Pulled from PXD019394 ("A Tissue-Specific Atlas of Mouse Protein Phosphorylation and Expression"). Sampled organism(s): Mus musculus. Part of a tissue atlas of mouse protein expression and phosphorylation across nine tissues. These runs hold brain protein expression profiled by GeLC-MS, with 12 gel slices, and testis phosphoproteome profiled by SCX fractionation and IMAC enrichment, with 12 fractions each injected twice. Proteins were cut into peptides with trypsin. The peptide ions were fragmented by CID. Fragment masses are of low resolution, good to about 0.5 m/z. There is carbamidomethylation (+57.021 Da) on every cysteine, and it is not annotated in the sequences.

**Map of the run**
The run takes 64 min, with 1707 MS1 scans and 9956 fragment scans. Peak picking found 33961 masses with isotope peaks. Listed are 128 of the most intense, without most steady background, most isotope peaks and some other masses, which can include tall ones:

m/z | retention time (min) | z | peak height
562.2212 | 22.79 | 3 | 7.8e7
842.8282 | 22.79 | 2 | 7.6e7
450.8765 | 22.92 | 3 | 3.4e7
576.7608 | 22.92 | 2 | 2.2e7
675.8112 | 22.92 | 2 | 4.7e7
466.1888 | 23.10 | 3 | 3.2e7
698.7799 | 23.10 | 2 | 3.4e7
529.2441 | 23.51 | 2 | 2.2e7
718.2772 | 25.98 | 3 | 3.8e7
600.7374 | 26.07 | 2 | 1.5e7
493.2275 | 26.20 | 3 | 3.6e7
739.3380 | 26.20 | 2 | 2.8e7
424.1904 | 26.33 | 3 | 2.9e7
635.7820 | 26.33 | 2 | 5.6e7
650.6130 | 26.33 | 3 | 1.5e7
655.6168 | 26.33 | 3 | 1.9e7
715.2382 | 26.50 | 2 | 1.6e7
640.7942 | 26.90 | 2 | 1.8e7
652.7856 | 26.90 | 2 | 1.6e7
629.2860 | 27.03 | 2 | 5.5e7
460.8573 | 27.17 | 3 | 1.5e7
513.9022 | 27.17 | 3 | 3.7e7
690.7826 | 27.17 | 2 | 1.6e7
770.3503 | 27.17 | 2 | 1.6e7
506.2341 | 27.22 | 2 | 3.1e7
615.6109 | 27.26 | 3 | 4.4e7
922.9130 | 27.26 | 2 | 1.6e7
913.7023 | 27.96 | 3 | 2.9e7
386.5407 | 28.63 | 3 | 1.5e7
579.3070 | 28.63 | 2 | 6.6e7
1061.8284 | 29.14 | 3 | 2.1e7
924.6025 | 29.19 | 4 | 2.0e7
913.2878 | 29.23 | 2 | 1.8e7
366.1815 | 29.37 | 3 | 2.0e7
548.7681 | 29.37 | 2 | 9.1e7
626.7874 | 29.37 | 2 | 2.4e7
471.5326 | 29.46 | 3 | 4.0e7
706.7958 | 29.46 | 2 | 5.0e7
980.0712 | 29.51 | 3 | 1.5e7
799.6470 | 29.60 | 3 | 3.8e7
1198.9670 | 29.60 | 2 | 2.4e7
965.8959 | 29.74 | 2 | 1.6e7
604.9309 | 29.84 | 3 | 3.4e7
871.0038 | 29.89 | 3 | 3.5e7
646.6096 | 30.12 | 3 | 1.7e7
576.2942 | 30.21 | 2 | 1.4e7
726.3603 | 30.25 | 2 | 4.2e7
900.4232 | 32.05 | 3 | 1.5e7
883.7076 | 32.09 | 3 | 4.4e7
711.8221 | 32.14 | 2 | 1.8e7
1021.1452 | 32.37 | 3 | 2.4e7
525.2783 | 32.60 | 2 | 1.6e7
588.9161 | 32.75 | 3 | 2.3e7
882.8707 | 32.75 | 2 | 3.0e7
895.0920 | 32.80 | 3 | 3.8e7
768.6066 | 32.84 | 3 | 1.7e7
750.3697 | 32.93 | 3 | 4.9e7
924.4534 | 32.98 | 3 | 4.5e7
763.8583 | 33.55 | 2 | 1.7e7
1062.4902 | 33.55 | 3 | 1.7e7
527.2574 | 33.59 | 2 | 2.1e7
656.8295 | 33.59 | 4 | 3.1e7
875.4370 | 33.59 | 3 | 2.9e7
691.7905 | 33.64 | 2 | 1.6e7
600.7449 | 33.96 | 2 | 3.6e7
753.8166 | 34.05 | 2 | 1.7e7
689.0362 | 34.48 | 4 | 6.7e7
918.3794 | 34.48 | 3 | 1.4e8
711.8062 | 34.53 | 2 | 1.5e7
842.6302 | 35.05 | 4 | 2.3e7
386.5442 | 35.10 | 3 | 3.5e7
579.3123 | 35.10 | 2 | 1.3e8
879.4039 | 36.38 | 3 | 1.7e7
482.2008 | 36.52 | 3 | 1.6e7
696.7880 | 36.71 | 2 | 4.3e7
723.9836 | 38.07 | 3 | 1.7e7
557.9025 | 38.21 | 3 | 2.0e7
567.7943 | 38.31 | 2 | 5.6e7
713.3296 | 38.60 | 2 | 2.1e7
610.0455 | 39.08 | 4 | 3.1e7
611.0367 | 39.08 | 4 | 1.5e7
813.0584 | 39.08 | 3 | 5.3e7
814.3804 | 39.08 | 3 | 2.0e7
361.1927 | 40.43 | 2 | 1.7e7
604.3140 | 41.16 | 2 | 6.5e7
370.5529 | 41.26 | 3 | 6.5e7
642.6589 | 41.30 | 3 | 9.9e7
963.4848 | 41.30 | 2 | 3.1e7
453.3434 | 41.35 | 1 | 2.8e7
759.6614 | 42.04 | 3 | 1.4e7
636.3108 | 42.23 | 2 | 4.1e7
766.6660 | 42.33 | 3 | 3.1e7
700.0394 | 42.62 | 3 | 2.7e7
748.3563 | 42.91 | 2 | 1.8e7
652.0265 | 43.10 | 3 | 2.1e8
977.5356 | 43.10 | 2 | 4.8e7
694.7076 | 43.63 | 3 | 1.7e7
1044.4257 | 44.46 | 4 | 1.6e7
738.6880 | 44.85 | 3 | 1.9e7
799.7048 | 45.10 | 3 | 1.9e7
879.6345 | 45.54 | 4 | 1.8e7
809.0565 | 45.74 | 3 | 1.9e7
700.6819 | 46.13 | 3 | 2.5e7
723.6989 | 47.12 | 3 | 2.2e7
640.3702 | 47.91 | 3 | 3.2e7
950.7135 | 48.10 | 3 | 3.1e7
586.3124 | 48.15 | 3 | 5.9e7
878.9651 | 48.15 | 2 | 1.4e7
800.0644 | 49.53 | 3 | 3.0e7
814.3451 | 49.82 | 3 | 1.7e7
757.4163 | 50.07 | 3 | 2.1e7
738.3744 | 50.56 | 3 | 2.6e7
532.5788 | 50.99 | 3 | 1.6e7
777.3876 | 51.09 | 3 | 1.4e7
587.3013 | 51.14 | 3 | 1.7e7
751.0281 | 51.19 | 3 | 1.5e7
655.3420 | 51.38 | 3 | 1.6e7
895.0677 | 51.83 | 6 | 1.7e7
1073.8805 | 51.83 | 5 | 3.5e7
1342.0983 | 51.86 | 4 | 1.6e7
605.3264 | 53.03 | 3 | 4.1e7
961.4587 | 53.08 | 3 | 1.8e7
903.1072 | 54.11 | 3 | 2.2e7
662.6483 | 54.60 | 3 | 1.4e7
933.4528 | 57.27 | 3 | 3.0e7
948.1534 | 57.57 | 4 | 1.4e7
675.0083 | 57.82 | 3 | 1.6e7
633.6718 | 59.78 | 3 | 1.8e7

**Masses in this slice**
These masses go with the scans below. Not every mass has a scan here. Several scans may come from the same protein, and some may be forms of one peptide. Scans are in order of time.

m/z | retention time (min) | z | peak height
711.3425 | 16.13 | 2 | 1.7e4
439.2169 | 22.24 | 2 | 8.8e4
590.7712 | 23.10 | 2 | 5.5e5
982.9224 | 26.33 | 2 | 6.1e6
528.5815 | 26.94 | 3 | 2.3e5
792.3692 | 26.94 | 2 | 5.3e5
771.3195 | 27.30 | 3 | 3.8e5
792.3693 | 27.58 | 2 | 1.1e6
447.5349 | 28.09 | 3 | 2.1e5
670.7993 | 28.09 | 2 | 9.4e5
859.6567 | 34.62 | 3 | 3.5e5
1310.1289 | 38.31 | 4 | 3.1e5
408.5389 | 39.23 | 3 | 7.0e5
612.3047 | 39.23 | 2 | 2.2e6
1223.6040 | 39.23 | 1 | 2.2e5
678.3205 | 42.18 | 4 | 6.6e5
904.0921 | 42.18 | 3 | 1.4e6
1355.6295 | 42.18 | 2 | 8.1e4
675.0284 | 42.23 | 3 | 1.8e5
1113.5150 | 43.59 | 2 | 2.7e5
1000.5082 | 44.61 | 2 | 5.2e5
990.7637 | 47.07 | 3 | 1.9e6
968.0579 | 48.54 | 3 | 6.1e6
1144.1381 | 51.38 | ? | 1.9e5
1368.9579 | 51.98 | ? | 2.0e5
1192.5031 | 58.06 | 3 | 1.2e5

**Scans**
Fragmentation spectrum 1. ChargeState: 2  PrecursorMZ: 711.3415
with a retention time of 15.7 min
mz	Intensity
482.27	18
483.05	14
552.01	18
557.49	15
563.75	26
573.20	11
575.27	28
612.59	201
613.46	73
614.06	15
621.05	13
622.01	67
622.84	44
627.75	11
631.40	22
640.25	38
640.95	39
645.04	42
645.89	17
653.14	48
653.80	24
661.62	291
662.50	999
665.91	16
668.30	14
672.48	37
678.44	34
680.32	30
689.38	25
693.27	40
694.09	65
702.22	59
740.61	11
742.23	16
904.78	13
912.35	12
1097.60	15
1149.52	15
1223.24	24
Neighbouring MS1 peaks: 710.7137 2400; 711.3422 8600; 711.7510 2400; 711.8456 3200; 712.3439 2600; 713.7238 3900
Fragment ions:
m/z 575.27: y5
m/z 612.59: y10++
m/z 662.50: prec-H3PO4++
m/z 680.32: b6
m/z 702.22: prec-H2O++
m/z 1149.52: b11-H3PO4
Sequence: TPPQQKS(+79.97)PTTTR 0.90
Source protein: DENN domain-containing protein 5B (Dennd5b, A2RSQ0)

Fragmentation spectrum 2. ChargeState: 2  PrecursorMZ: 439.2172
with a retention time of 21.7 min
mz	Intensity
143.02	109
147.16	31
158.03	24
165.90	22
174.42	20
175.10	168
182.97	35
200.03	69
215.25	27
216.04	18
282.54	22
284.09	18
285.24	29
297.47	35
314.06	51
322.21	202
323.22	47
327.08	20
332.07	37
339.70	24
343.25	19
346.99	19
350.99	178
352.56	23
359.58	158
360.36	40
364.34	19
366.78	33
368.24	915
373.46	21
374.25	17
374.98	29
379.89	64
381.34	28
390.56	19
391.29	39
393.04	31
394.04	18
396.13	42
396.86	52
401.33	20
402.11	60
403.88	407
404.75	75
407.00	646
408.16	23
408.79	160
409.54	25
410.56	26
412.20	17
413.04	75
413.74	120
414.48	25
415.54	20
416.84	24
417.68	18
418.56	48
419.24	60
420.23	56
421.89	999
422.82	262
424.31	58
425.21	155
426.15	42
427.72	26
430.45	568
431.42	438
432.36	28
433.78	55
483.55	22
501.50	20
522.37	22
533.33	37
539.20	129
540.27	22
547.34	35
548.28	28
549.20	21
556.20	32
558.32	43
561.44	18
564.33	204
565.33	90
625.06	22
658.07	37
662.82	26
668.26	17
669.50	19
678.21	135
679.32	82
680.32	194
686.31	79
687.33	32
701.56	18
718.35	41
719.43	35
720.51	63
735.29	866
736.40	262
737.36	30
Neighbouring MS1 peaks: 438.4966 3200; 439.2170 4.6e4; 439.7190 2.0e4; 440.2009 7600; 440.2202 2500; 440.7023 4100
Fragment ions:
m/z 143.02: b2
m/z 158.03: y1-NH3
m/z 175.10: y1
m/z 200.03: b3
m/z 314.06: b4
m/z 322.21: y2
m/z 368.24: y6++
m/z 403.88: y7++
m/z 425.21: b5-NH3
m/z 426.15: b5-NH3 isotope
m/z 430.45: prec-H2O++
m/z 539.20: b6-NH3
m/z 540.27: b6-NH3 isotope
m/z 556.20: b6
m/z 564.33: y4
m/z 565.33: y4 isotope
m/z 678.21: y5
m/z 735.29: y6
m/z 736.40: y6 isotope
Sequence: AAGNQNFR 0.98
Source protein: Mitochondrial import receptor subunit TOM34 (Tomm34, Q9CYG7)

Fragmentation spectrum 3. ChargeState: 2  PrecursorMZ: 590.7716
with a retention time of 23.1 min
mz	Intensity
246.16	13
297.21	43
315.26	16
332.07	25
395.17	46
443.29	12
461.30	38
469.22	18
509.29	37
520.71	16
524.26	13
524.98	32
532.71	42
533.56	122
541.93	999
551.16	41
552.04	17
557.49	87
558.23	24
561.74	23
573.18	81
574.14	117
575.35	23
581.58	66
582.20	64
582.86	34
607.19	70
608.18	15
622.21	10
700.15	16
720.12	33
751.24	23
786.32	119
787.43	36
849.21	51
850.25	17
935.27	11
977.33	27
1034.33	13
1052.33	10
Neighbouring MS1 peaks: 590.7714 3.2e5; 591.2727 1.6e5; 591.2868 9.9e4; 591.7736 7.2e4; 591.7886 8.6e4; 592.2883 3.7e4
Fragment ions:
m/z 297.21: b3-H3PO4
m/z 332.07: y3
m/z 395.17: b3
m/z 461.30: y4
m/z 509.29: b5-H3PO4
m/z 541.93: prec-H3PO4++
m/z 574.14: y5
m/z 607.19: b5
m/z 608.18: b5 isotope
m/z 622.21: b6-H3PO4
m/z 720.12: b6
m/z 751.24: b7-H3PO4
m/z 786.32: y7
m/z 787.43: y7 isotope
m/z 849.21: b7
m/z 850.25: b7 isotope
m/z 977.33: b8
m/z 1034.33: b9
Sequence: ARS(+79.97)PDIEQGK 0.99
Source protein: Lebercilin (Lca5, Q80ST9)

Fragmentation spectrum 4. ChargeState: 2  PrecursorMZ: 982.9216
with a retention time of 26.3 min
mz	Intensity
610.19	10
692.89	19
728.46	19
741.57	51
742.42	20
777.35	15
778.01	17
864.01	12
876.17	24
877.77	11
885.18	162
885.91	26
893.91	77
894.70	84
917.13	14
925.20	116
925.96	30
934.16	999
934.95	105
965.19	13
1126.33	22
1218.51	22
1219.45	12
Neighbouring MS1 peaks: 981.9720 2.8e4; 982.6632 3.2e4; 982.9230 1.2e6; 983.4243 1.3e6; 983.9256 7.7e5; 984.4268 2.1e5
Fragment ions:
m/z 934.16: prec-H3PO4++
m/z 1126.33: b12-H3PO4
m/z 1218.51: y10
m/z 1219.45: y10 isotope
Sequence: GGPAEAPS(+79.97)PRGS(+79.97)PRPESR 0.70; alternatively GGPAEAPS(+79.97)PRGSPRPES(+79.97)R 0.15
Too few site-determining ions to place the modification firmly.
Source protein: Transmembrane protein 245 (Tmem245, B1AZA5)

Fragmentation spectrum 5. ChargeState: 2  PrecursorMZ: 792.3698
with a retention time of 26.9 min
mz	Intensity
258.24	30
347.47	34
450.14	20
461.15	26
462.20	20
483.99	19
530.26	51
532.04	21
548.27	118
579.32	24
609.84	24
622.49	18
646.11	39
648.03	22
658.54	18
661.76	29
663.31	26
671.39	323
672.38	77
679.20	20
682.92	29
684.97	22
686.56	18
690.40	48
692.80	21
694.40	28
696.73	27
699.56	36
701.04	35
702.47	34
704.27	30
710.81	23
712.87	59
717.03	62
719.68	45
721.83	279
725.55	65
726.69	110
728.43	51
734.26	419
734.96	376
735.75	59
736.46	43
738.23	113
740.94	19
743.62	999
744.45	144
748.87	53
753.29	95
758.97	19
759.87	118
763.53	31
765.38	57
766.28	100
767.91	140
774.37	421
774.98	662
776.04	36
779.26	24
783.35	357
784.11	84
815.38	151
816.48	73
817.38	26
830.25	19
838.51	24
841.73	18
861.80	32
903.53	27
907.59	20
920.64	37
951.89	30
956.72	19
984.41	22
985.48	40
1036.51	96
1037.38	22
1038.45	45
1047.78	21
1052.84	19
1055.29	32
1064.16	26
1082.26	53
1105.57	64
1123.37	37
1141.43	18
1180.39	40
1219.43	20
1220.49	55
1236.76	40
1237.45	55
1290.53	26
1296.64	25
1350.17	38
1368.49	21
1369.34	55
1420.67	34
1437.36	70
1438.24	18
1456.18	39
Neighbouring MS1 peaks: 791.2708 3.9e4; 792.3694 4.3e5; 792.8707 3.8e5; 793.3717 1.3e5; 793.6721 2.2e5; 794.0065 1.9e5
Fragment ions:
m/z 258.24: y2-H2O
m/z 530.26: b6-H2O
m/z 548.27: b6
m/z 671.39: y6
m/z 672.38: y6 isotope
m/z 743.62: prec-H3PO4++
m/z 783.35: prec-H2O++
m/z 815.38: b9-H3PO4
m/z 816.48: b9-H3PO4 isotope
m/z 838.51: y7
m/z 1036.51: y9
m/z 1037.38: y9 isotope
m/z 1180.39: y11
m/z 1220.49: b12-NH3
m/z 1237.45: b12
m/z 1290.53: b13-H2O
m/z 1368.49: y13
m/z 1420.67: b14-NH3
Sequence: KSSTGSPTS(+79.97)PINAEK 0.95
Source protein: Myosin light chain kinase, smooth muscle (Mylk, Q6PDN3)

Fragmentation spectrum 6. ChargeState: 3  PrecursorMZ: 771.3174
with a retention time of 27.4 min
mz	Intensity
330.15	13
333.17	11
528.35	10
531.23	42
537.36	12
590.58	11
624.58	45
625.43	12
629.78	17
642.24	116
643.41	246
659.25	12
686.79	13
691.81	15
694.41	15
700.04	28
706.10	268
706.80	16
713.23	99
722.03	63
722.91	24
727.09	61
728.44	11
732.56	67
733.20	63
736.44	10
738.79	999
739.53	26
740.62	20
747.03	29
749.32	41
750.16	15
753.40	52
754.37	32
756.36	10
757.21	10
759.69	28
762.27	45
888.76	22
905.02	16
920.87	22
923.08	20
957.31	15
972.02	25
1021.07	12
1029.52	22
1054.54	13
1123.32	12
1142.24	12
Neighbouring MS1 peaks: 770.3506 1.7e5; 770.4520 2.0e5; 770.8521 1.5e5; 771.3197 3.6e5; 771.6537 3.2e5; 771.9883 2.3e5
Fragment ions:
m/z 531.23: y5
m/z 642.24: y6-NH3
m/z 722.03: y13++
m/z 738.79: prec-H3PO4+++
m/z 888.76: y17-H3PO4++
m/z 972.02: y18-H3PO4++
m/z 1029.52: y19-H3PO4++
Sequence: RDS(+79.97)SESQLAST(+79.97)ESDKPTTGR 0.15; alternatively RDS(+79.97)SESQLAS(+79.97)TESDKPTTGR 0.15; alternatively RDSS(+79.97)ESQLAST(+79.97)ESDKPTTGR 0.10; alternatively RDSS(+79.97)ESQLAS(+79.97)TESDKPTTGR 0.10
Too few site-determining ions to place the modification firmly.
Source protein: Protein ARK2N (Ark2n, Q8BH50), if the peptide is right

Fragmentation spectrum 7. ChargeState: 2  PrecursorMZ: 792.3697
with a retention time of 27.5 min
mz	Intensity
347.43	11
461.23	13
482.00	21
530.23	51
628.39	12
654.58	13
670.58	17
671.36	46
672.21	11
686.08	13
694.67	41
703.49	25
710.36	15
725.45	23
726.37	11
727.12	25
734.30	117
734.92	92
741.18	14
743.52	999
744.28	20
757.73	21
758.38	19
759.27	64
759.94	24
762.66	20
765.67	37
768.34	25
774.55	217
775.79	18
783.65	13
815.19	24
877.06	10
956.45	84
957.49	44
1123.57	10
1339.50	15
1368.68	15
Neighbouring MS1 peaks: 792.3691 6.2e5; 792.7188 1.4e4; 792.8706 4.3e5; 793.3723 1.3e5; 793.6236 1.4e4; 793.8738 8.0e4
Fragment ions:
m/z 530.23: b6-H3PO4
m/z 671.36: y6
m/z 672.21: y6 isotope
m/z 725.45: b7
m/z 726.37: b7 isotope
m/z 743.52: prec-H3PO4++
m/z 815.19: b9-H3PO4
m/z 956.45: y9
m/z 957.49: y9 isotope
m/z 1339.50: b14-H3PO4
Sequence: KSSTGS(+79.97)PTSPINAEK 0.65; alternatively KSS(+79.97)TGSPTSPINAEK 0.15; alternatively KSST(+79.97)GSPTSPINAEK 0.10; alternatively KS(+79.97)STGSPTSPINAEK 0.05
Too few site-determining ions to place the modification firmly.
Source protein: Myosin light chain kinase, smooth muscle (Mylk, Q6PDN3)

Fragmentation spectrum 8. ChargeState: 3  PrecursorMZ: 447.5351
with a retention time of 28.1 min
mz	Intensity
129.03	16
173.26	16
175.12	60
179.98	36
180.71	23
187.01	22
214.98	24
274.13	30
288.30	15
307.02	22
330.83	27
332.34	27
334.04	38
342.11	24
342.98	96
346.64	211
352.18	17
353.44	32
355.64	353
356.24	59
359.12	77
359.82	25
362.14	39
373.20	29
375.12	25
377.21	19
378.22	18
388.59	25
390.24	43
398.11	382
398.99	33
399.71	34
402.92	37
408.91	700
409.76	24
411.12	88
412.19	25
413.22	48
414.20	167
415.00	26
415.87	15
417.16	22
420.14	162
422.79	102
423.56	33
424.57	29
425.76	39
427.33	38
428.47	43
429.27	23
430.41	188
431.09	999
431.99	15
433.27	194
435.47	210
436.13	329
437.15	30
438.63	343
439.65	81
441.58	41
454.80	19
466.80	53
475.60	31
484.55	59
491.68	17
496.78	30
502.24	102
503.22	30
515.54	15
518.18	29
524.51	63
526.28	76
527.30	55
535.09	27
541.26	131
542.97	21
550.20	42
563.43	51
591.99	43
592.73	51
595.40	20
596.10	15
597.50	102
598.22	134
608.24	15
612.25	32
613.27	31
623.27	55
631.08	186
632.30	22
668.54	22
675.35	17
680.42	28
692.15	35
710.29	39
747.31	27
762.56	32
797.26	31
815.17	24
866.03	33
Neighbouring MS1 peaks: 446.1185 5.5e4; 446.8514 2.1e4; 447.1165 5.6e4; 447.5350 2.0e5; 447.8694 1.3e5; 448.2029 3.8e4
Fragment ions:
m/z 175.12: y1
m/z 346.64: y6-H2O++
m/z 355.64: y6++
m/z 359.12: y3
m/z 373.20: b3
m/z 411.12: y7-H2O++
m/z 420.14: y7++
m/z 436.13: y8-H3PO4++
m/z 502.24: b4
m/z 503.22: b4 isotope
m/z 526.28: y4
m/z 541.26: y9-H2O++
m/z 598.22: y10-NH3++ or y10-H2O++
m/z 612.25: y6-H3PO4
m/z 631.08: b5
Sequence: KLMEEPSS(+79.97)PSR 0.98
Source protein: Membrane-anchored junction protein (Majin, Q9D992)

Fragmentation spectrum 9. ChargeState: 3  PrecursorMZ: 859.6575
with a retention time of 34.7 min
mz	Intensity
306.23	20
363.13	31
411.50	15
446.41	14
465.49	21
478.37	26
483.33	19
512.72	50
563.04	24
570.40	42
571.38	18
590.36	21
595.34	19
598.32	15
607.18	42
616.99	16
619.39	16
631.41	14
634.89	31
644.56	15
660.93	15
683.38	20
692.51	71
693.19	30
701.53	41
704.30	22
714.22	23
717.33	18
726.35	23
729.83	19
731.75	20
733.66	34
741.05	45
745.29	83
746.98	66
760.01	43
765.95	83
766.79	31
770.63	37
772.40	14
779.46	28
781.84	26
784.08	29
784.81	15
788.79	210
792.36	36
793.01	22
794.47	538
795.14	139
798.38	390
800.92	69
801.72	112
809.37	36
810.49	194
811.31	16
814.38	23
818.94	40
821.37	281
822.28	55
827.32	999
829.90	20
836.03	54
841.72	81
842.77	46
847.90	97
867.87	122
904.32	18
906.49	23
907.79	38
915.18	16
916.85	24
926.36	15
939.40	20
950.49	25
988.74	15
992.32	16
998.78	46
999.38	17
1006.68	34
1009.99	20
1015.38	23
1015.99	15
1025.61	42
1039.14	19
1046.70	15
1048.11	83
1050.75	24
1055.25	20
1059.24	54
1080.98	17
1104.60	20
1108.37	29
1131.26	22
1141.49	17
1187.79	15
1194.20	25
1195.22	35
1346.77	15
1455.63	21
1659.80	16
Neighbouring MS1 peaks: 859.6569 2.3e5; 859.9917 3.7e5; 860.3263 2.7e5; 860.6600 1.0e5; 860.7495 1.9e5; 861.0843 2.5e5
Fragment ions:
m/z 363.13: y3
m/z 478.37: y4
m/z 570.40: y10++
m/z 607.18: y5
m/z 634.89: y11++
m/z 692.51: y12++
m/z 745.29: b7
m/z 765.95: y20-H3PO4+++
m/z 798.38: y20+++ or y21-H3PO4+++
m/z 801.72: b21+++
m/z 814.38: b8-H3PO4
m/z 827.32: prec-H3PO4+++
m/z 867.87: y15-H3PO4++
m/z 916.85: y15++
m/z 998.78: y17-H3PO4++
m/z 1048.11: y17++
m/z 1059.24: b19-H3PO4++
m/z 1104.60: y18++
m/z 1455.63: b13-H3PO4
Sequence: SPGKLFDS(+79.97)S(+79.97)DDEDSDSKEDSTR 0.95
Source protein: Nucleolar protein 8 (Nol8, Q3UHX0)

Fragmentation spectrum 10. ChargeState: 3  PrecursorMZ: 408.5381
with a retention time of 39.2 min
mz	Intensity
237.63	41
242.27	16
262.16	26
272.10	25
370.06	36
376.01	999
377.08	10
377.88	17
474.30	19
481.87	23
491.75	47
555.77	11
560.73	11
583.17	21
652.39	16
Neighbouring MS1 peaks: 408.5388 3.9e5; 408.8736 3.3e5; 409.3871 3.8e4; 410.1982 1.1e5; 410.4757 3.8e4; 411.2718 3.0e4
Fragment ions:
m/z 237.63: y4++
m/z 262.16: y2
m/z 272.10: y5-H3PO4++
m/z 376.01: prec-H3PO4+++
m/z 481.87: b8++
m/z 491.75: y8++
m/z 583.17: b5
m/z 652.39: b6-H3PO4
Sequence: LKIDLS(+79.97)PDSR 0.99
Source protein: Taf7l2 (Taf7l2, Q3V063)

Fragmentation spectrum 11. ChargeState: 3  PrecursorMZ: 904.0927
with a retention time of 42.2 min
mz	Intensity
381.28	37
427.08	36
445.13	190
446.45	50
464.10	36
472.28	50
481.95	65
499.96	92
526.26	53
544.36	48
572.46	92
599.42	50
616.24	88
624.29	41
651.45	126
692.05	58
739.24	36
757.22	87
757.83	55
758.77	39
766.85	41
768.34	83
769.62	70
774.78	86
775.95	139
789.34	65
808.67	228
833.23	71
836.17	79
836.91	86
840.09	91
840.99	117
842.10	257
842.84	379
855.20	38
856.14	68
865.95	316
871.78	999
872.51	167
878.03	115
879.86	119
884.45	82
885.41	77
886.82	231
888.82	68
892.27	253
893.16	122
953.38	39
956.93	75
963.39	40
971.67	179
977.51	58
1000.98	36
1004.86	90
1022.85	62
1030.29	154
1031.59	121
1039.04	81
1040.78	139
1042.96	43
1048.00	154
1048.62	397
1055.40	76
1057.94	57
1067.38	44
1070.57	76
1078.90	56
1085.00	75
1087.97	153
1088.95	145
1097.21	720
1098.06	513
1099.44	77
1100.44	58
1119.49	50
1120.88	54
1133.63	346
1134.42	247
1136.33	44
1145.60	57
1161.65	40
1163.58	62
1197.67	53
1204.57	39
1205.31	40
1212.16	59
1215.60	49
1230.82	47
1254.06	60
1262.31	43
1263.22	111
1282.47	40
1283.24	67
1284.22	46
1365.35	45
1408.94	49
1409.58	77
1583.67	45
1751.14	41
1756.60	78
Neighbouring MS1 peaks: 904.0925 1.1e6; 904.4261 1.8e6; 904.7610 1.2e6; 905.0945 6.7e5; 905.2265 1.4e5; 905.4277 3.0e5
Fragment ions:
m/z 427.08: y4-H2O
m/z 445.13: y4
m/z 499.96: b5-H2O
m/z 572.46: y10++
m/z 651.45: y12++
m/z 757.22: y14++
m/z 768.34: y7
m/z 774.78: y21+++
m/z 789.34: b8
m/z 808.67: y22+++
m/z 840.99: y15++ or b16++
m/z 842.10: y23+++
m/z 871.78: prec-H3PO4+++
m/z 971.67: b18++
m/z 1004.86: y18++
m/z 1030.29: y9 or b10
m/z 1048.00: y20-H3PO4++
m/z 1048.62: y19++
m/z 1087.97: y20-H2O++
m/z 1097.21: y20++
m/z 1099.44: b11-H3PO4
m/z 1100.44: b11-H3PO4 isotope
m/z 1133.63: b21++
m/z 1161.65: y21++
m/z 1282.47: b24++
m/z 1409.58: b13
Sequence: SVTTEPSSLKS(+79.97)PDASIFDSHVPSNK 0.95
Source protein: Zinc finger CCCH domain-containing protein 14 (Zc3h14, Q8BJ05)

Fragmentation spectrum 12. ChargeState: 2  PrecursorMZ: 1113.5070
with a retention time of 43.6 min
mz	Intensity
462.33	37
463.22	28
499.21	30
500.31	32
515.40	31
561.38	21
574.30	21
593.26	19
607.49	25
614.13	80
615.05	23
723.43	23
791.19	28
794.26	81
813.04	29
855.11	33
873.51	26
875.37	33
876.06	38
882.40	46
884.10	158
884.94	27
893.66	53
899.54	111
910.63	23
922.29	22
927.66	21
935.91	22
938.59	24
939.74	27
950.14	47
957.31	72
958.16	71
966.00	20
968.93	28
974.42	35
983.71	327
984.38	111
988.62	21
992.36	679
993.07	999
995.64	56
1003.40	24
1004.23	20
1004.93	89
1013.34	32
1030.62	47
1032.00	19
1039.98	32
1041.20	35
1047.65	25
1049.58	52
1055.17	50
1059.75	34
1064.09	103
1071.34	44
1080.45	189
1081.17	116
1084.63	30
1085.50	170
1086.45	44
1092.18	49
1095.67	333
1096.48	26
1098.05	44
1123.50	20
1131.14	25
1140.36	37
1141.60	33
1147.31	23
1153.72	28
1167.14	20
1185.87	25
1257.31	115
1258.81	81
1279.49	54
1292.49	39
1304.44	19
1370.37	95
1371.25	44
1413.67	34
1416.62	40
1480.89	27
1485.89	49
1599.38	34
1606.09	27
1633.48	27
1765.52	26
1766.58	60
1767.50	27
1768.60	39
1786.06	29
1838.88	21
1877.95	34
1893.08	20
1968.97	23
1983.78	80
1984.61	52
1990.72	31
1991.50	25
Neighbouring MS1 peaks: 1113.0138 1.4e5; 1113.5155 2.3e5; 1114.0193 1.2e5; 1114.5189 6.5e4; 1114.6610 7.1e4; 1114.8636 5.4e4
Fragment ions:
m/z 593.26: y5
m/z 794.26: y7
m/z 957.31: y8
m/z 992.36: y17++
m/z 1004.93: b17++
m/z 1085.50: y9
m/z 1086.45: y9 isotope
m/z 1123.50: b10-NH3
m/z 1140.36: b10
m/z 1257.31: y11
m/z 1370.37: y12
m/z 1371.25: y12 isotope
m/z 1413.67: b12-H2O
m/z 1768.60: y15-NH3
m/z 1983.78: y17
m/z 1984.61: y17 isotope
m/z 1990.72: b17-NH3
Sequence: LQPTWNDLGDKYNSMEDAK with an M+1 precursor 0.90
Source protein: Thioredoxin domain-containing protein 5 (Txndc5, Q91W90)

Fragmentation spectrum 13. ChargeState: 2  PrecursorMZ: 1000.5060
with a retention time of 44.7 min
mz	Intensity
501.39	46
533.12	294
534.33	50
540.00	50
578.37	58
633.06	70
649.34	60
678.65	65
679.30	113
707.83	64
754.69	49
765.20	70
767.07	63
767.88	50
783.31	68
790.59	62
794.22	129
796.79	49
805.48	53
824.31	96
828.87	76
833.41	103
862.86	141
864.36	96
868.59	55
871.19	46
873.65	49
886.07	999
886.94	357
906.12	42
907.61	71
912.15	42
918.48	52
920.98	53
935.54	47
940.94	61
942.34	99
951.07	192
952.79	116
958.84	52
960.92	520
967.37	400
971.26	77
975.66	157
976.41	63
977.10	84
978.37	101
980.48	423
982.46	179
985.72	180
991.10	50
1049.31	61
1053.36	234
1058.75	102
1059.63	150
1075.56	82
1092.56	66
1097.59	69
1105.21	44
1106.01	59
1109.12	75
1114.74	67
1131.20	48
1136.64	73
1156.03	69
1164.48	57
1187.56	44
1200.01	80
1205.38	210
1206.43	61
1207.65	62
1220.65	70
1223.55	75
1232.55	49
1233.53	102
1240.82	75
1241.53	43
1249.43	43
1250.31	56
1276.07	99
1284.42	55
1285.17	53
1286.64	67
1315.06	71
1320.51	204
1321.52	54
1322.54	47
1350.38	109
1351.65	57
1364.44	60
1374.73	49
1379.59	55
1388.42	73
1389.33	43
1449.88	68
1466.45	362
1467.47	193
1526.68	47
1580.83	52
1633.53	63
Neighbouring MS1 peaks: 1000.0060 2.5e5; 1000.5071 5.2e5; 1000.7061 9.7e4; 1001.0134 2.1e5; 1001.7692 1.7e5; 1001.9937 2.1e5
Fragment ions: no ion series assigned
Sequence: unknown

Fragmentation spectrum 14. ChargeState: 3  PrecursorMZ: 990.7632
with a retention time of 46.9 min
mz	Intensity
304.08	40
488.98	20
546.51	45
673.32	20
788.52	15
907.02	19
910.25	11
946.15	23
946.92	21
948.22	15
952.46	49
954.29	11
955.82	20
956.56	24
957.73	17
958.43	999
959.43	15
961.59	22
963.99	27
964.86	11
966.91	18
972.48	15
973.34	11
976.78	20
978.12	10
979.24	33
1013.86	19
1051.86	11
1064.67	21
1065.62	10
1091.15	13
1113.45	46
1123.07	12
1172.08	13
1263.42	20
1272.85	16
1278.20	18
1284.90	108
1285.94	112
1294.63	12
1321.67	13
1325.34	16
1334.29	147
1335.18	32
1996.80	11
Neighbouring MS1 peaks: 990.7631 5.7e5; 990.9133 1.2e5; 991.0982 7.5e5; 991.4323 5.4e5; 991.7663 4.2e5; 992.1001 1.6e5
Fragment ions:
m/z 304.08: y2
m/z 488.98: y8++
m/z 546.51: y9++
m/z 958.43: prec-H3PO4+++
m/z 1064.67: y18-H3PO4++
m/z 1113.45: y18++
m/z 1284.90: b24-H3PO4++
m/z 1334.29: b24++
Sequence: AGSISTLDSLDFARYS(+79.97)DDGNRETDER 0.80; alternatively AGSISTLDS(+79.97)LDFARYSDDGNRETDER 0.05
Too few site-determining ions to place the modification firmly.
Source protein: RAB11-binding protein RELCH (Relch, Q148V7)

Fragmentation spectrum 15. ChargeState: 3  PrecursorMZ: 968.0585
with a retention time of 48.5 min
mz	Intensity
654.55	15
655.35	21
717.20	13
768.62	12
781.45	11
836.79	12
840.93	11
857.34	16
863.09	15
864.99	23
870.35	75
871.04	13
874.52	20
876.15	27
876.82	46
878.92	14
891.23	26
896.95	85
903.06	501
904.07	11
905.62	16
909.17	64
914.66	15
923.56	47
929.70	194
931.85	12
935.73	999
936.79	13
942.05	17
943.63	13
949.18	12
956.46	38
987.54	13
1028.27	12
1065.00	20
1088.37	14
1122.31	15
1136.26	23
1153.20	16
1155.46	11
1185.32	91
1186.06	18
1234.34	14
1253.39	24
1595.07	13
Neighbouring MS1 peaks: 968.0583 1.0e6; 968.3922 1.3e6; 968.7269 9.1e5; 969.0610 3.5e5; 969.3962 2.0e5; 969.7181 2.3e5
Fragment ions:
m/z 876.82: b22+++
m/z 935.73: prec-H3PO4+++
m/z 1185.32: y20-H3PO4++
m/z 1253.39: y21-H3PO4++
Sequence: GQLHGS(+79.97)S(+79.97)DES(+79.97)EVENEAKDIFSQKK 0.45; alternatively GQLHGS(+79.97)S(+79.97)DESEVENEAKDIFS(+79.97)QKK 0.10; alternatively GQLHGS(+79.97)SDES(+79.97)EVENEAKDIFS(+79.97)QKK 0.10; alternatively GQLHGSS(+79.97)DES(+79.97)EVENEAKDIFS(+79.97)QKK 0.05
Too few site-determining ions to place the modification firmly.
Source protein: U3 small nucleolar RNA-associated protein 18 homolog (Utp18, Q5SSI6), if the peptide is right

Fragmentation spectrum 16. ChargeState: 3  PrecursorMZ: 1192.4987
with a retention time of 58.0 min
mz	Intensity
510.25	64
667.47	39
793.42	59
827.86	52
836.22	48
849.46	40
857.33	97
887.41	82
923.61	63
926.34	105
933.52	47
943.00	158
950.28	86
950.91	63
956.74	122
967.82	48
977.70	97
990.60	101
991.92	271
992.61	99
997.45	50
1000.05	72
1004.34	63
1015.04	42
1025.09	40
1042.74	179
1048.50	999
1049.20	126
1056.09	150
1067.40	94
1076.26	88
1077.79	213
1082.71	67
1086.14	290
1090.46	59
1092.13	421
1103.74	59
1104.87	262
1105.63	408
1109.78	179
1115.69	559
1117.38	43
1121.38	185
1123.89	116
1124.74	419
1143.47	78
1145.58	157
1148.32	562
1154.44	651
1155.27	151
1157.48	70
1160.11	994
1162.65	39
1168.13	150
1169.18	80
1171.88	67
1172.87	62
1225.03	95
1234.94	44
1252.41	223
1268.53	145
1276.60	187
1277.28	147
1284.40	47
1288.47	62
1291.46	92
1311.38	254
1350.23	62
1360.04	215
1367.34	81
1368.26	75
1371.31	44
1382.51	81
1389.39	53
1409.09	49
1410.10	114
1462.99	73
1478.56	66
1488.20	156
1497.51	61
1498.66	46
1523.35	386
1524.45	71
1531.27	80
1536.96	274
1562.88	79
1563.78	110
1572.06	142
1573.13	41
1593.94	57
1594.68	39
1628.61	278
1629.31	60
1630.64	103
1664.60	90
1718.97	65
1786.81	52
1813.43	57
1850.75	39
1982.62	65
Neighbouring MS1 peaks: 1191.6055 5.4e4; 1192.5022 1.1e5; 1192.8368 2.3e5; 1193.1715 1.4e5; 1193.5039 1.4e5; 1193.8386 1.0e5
Fragment ions: no ion series assigned
Sequence: no peptide assigned

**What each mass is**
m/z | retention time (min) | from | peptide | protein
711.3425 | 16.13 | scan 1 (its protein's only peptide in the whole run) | TPPQQKS(+79.97)PTTTR | Dennd5b (rests on one peptide)
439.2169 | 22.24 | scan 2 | AAGNQNFR | Tomm34
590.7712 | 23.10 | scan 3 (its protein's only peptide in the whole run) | ARS(+79.97)PDIEQGK | Lca5 (rests on one peptide)
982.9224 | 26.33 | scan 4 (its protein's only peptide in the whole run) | GGPAEAPS(+79.97)PRGS(+79.97)PRPESR (site uncertain) | Tmem245 (rests on one peptide)
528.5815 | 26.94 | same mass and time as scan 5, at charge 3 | KSSTGSPTS(+79.97)PINAEK | Mylk
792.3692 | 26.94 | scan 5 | KSSTGSPTS(+79.97)PINAEK | Mylk
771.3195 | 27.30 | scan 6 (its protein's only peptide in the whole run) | RDS(+79.97)SESQLAST(+79.97)ESDKPTTGR (only a guess) | Ark2n, if the peptide is right (rests on one peptide)
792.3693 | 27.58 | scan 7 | KSSTGS(+79.97)PTSPINAEK (site uncertain) | Mylk
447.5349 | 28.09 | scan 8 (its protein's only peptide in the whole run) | KLMEEPSS(+79.97)PSR | Majin (rests on one peptide)
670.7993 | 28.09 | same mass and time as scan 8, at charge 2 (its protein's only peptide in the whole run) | KLMEEPSS(+79.97)PSR | Majin (rests on one peptide)
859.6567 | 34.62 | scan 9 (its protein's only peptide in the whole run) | SPGKLFDS(+79.97)S(+79.97)DDEDSDSKEDSTR | Nol8 (rests on one peptide)
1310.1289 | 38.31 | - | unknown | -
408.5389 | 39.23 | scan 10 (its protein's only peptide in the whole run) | LKIDLS(+79.97)PDSR | Taf7l2 (rests on one peptide)
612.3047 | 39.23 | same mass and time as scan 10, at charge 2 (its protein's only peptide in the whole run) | LKIDLS(+79.97)PDSR | Taf7l2 (rests on one peptide)
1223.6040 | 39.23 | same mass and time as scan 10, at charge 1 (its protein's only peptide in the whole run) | LKIDLS(+79.97)PDSR | Taf7l2 (rests on one peptide)
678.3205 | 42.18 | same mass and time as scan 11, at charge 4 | SVTTEPSSLKS(+79.97)PDASIFDSHVPSNK | Zc3h14
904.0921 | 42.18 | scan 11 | SVTTEPSSLKS(+79.97)PDASIFDSHVPSNK | Zc3h14
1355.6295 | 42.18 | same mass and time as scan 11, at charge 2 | SVTTEPSSLKS(+79.97)PDASIFDSHVPSNK | Zc3h14
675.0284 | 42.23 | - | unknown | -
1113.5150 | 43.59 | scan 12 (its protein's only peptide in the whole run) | LQPTWNDLGDKYNSMEDAK with an M+1 precursor | Txndc5 (rests on one peptide)
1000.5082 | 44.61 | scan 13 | unknown | -
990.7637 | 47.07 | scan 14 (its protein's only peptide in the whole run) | AGSISTLDSLDFARYS(+79.97)DDGNRETDER (site uncertain) | Relch (rests on one peptide)
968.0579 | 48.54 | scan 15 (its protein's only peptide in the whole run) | GQLHGS(+79.97)S(+79.97)DES(+79.97)EVENEAKDIFSQKK (only a guess) | Utp18, if the peptide is right (rests on one peptide)
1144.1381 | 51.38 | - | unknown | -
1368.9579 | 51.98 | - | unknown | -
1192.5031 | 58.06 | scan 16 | unknown | -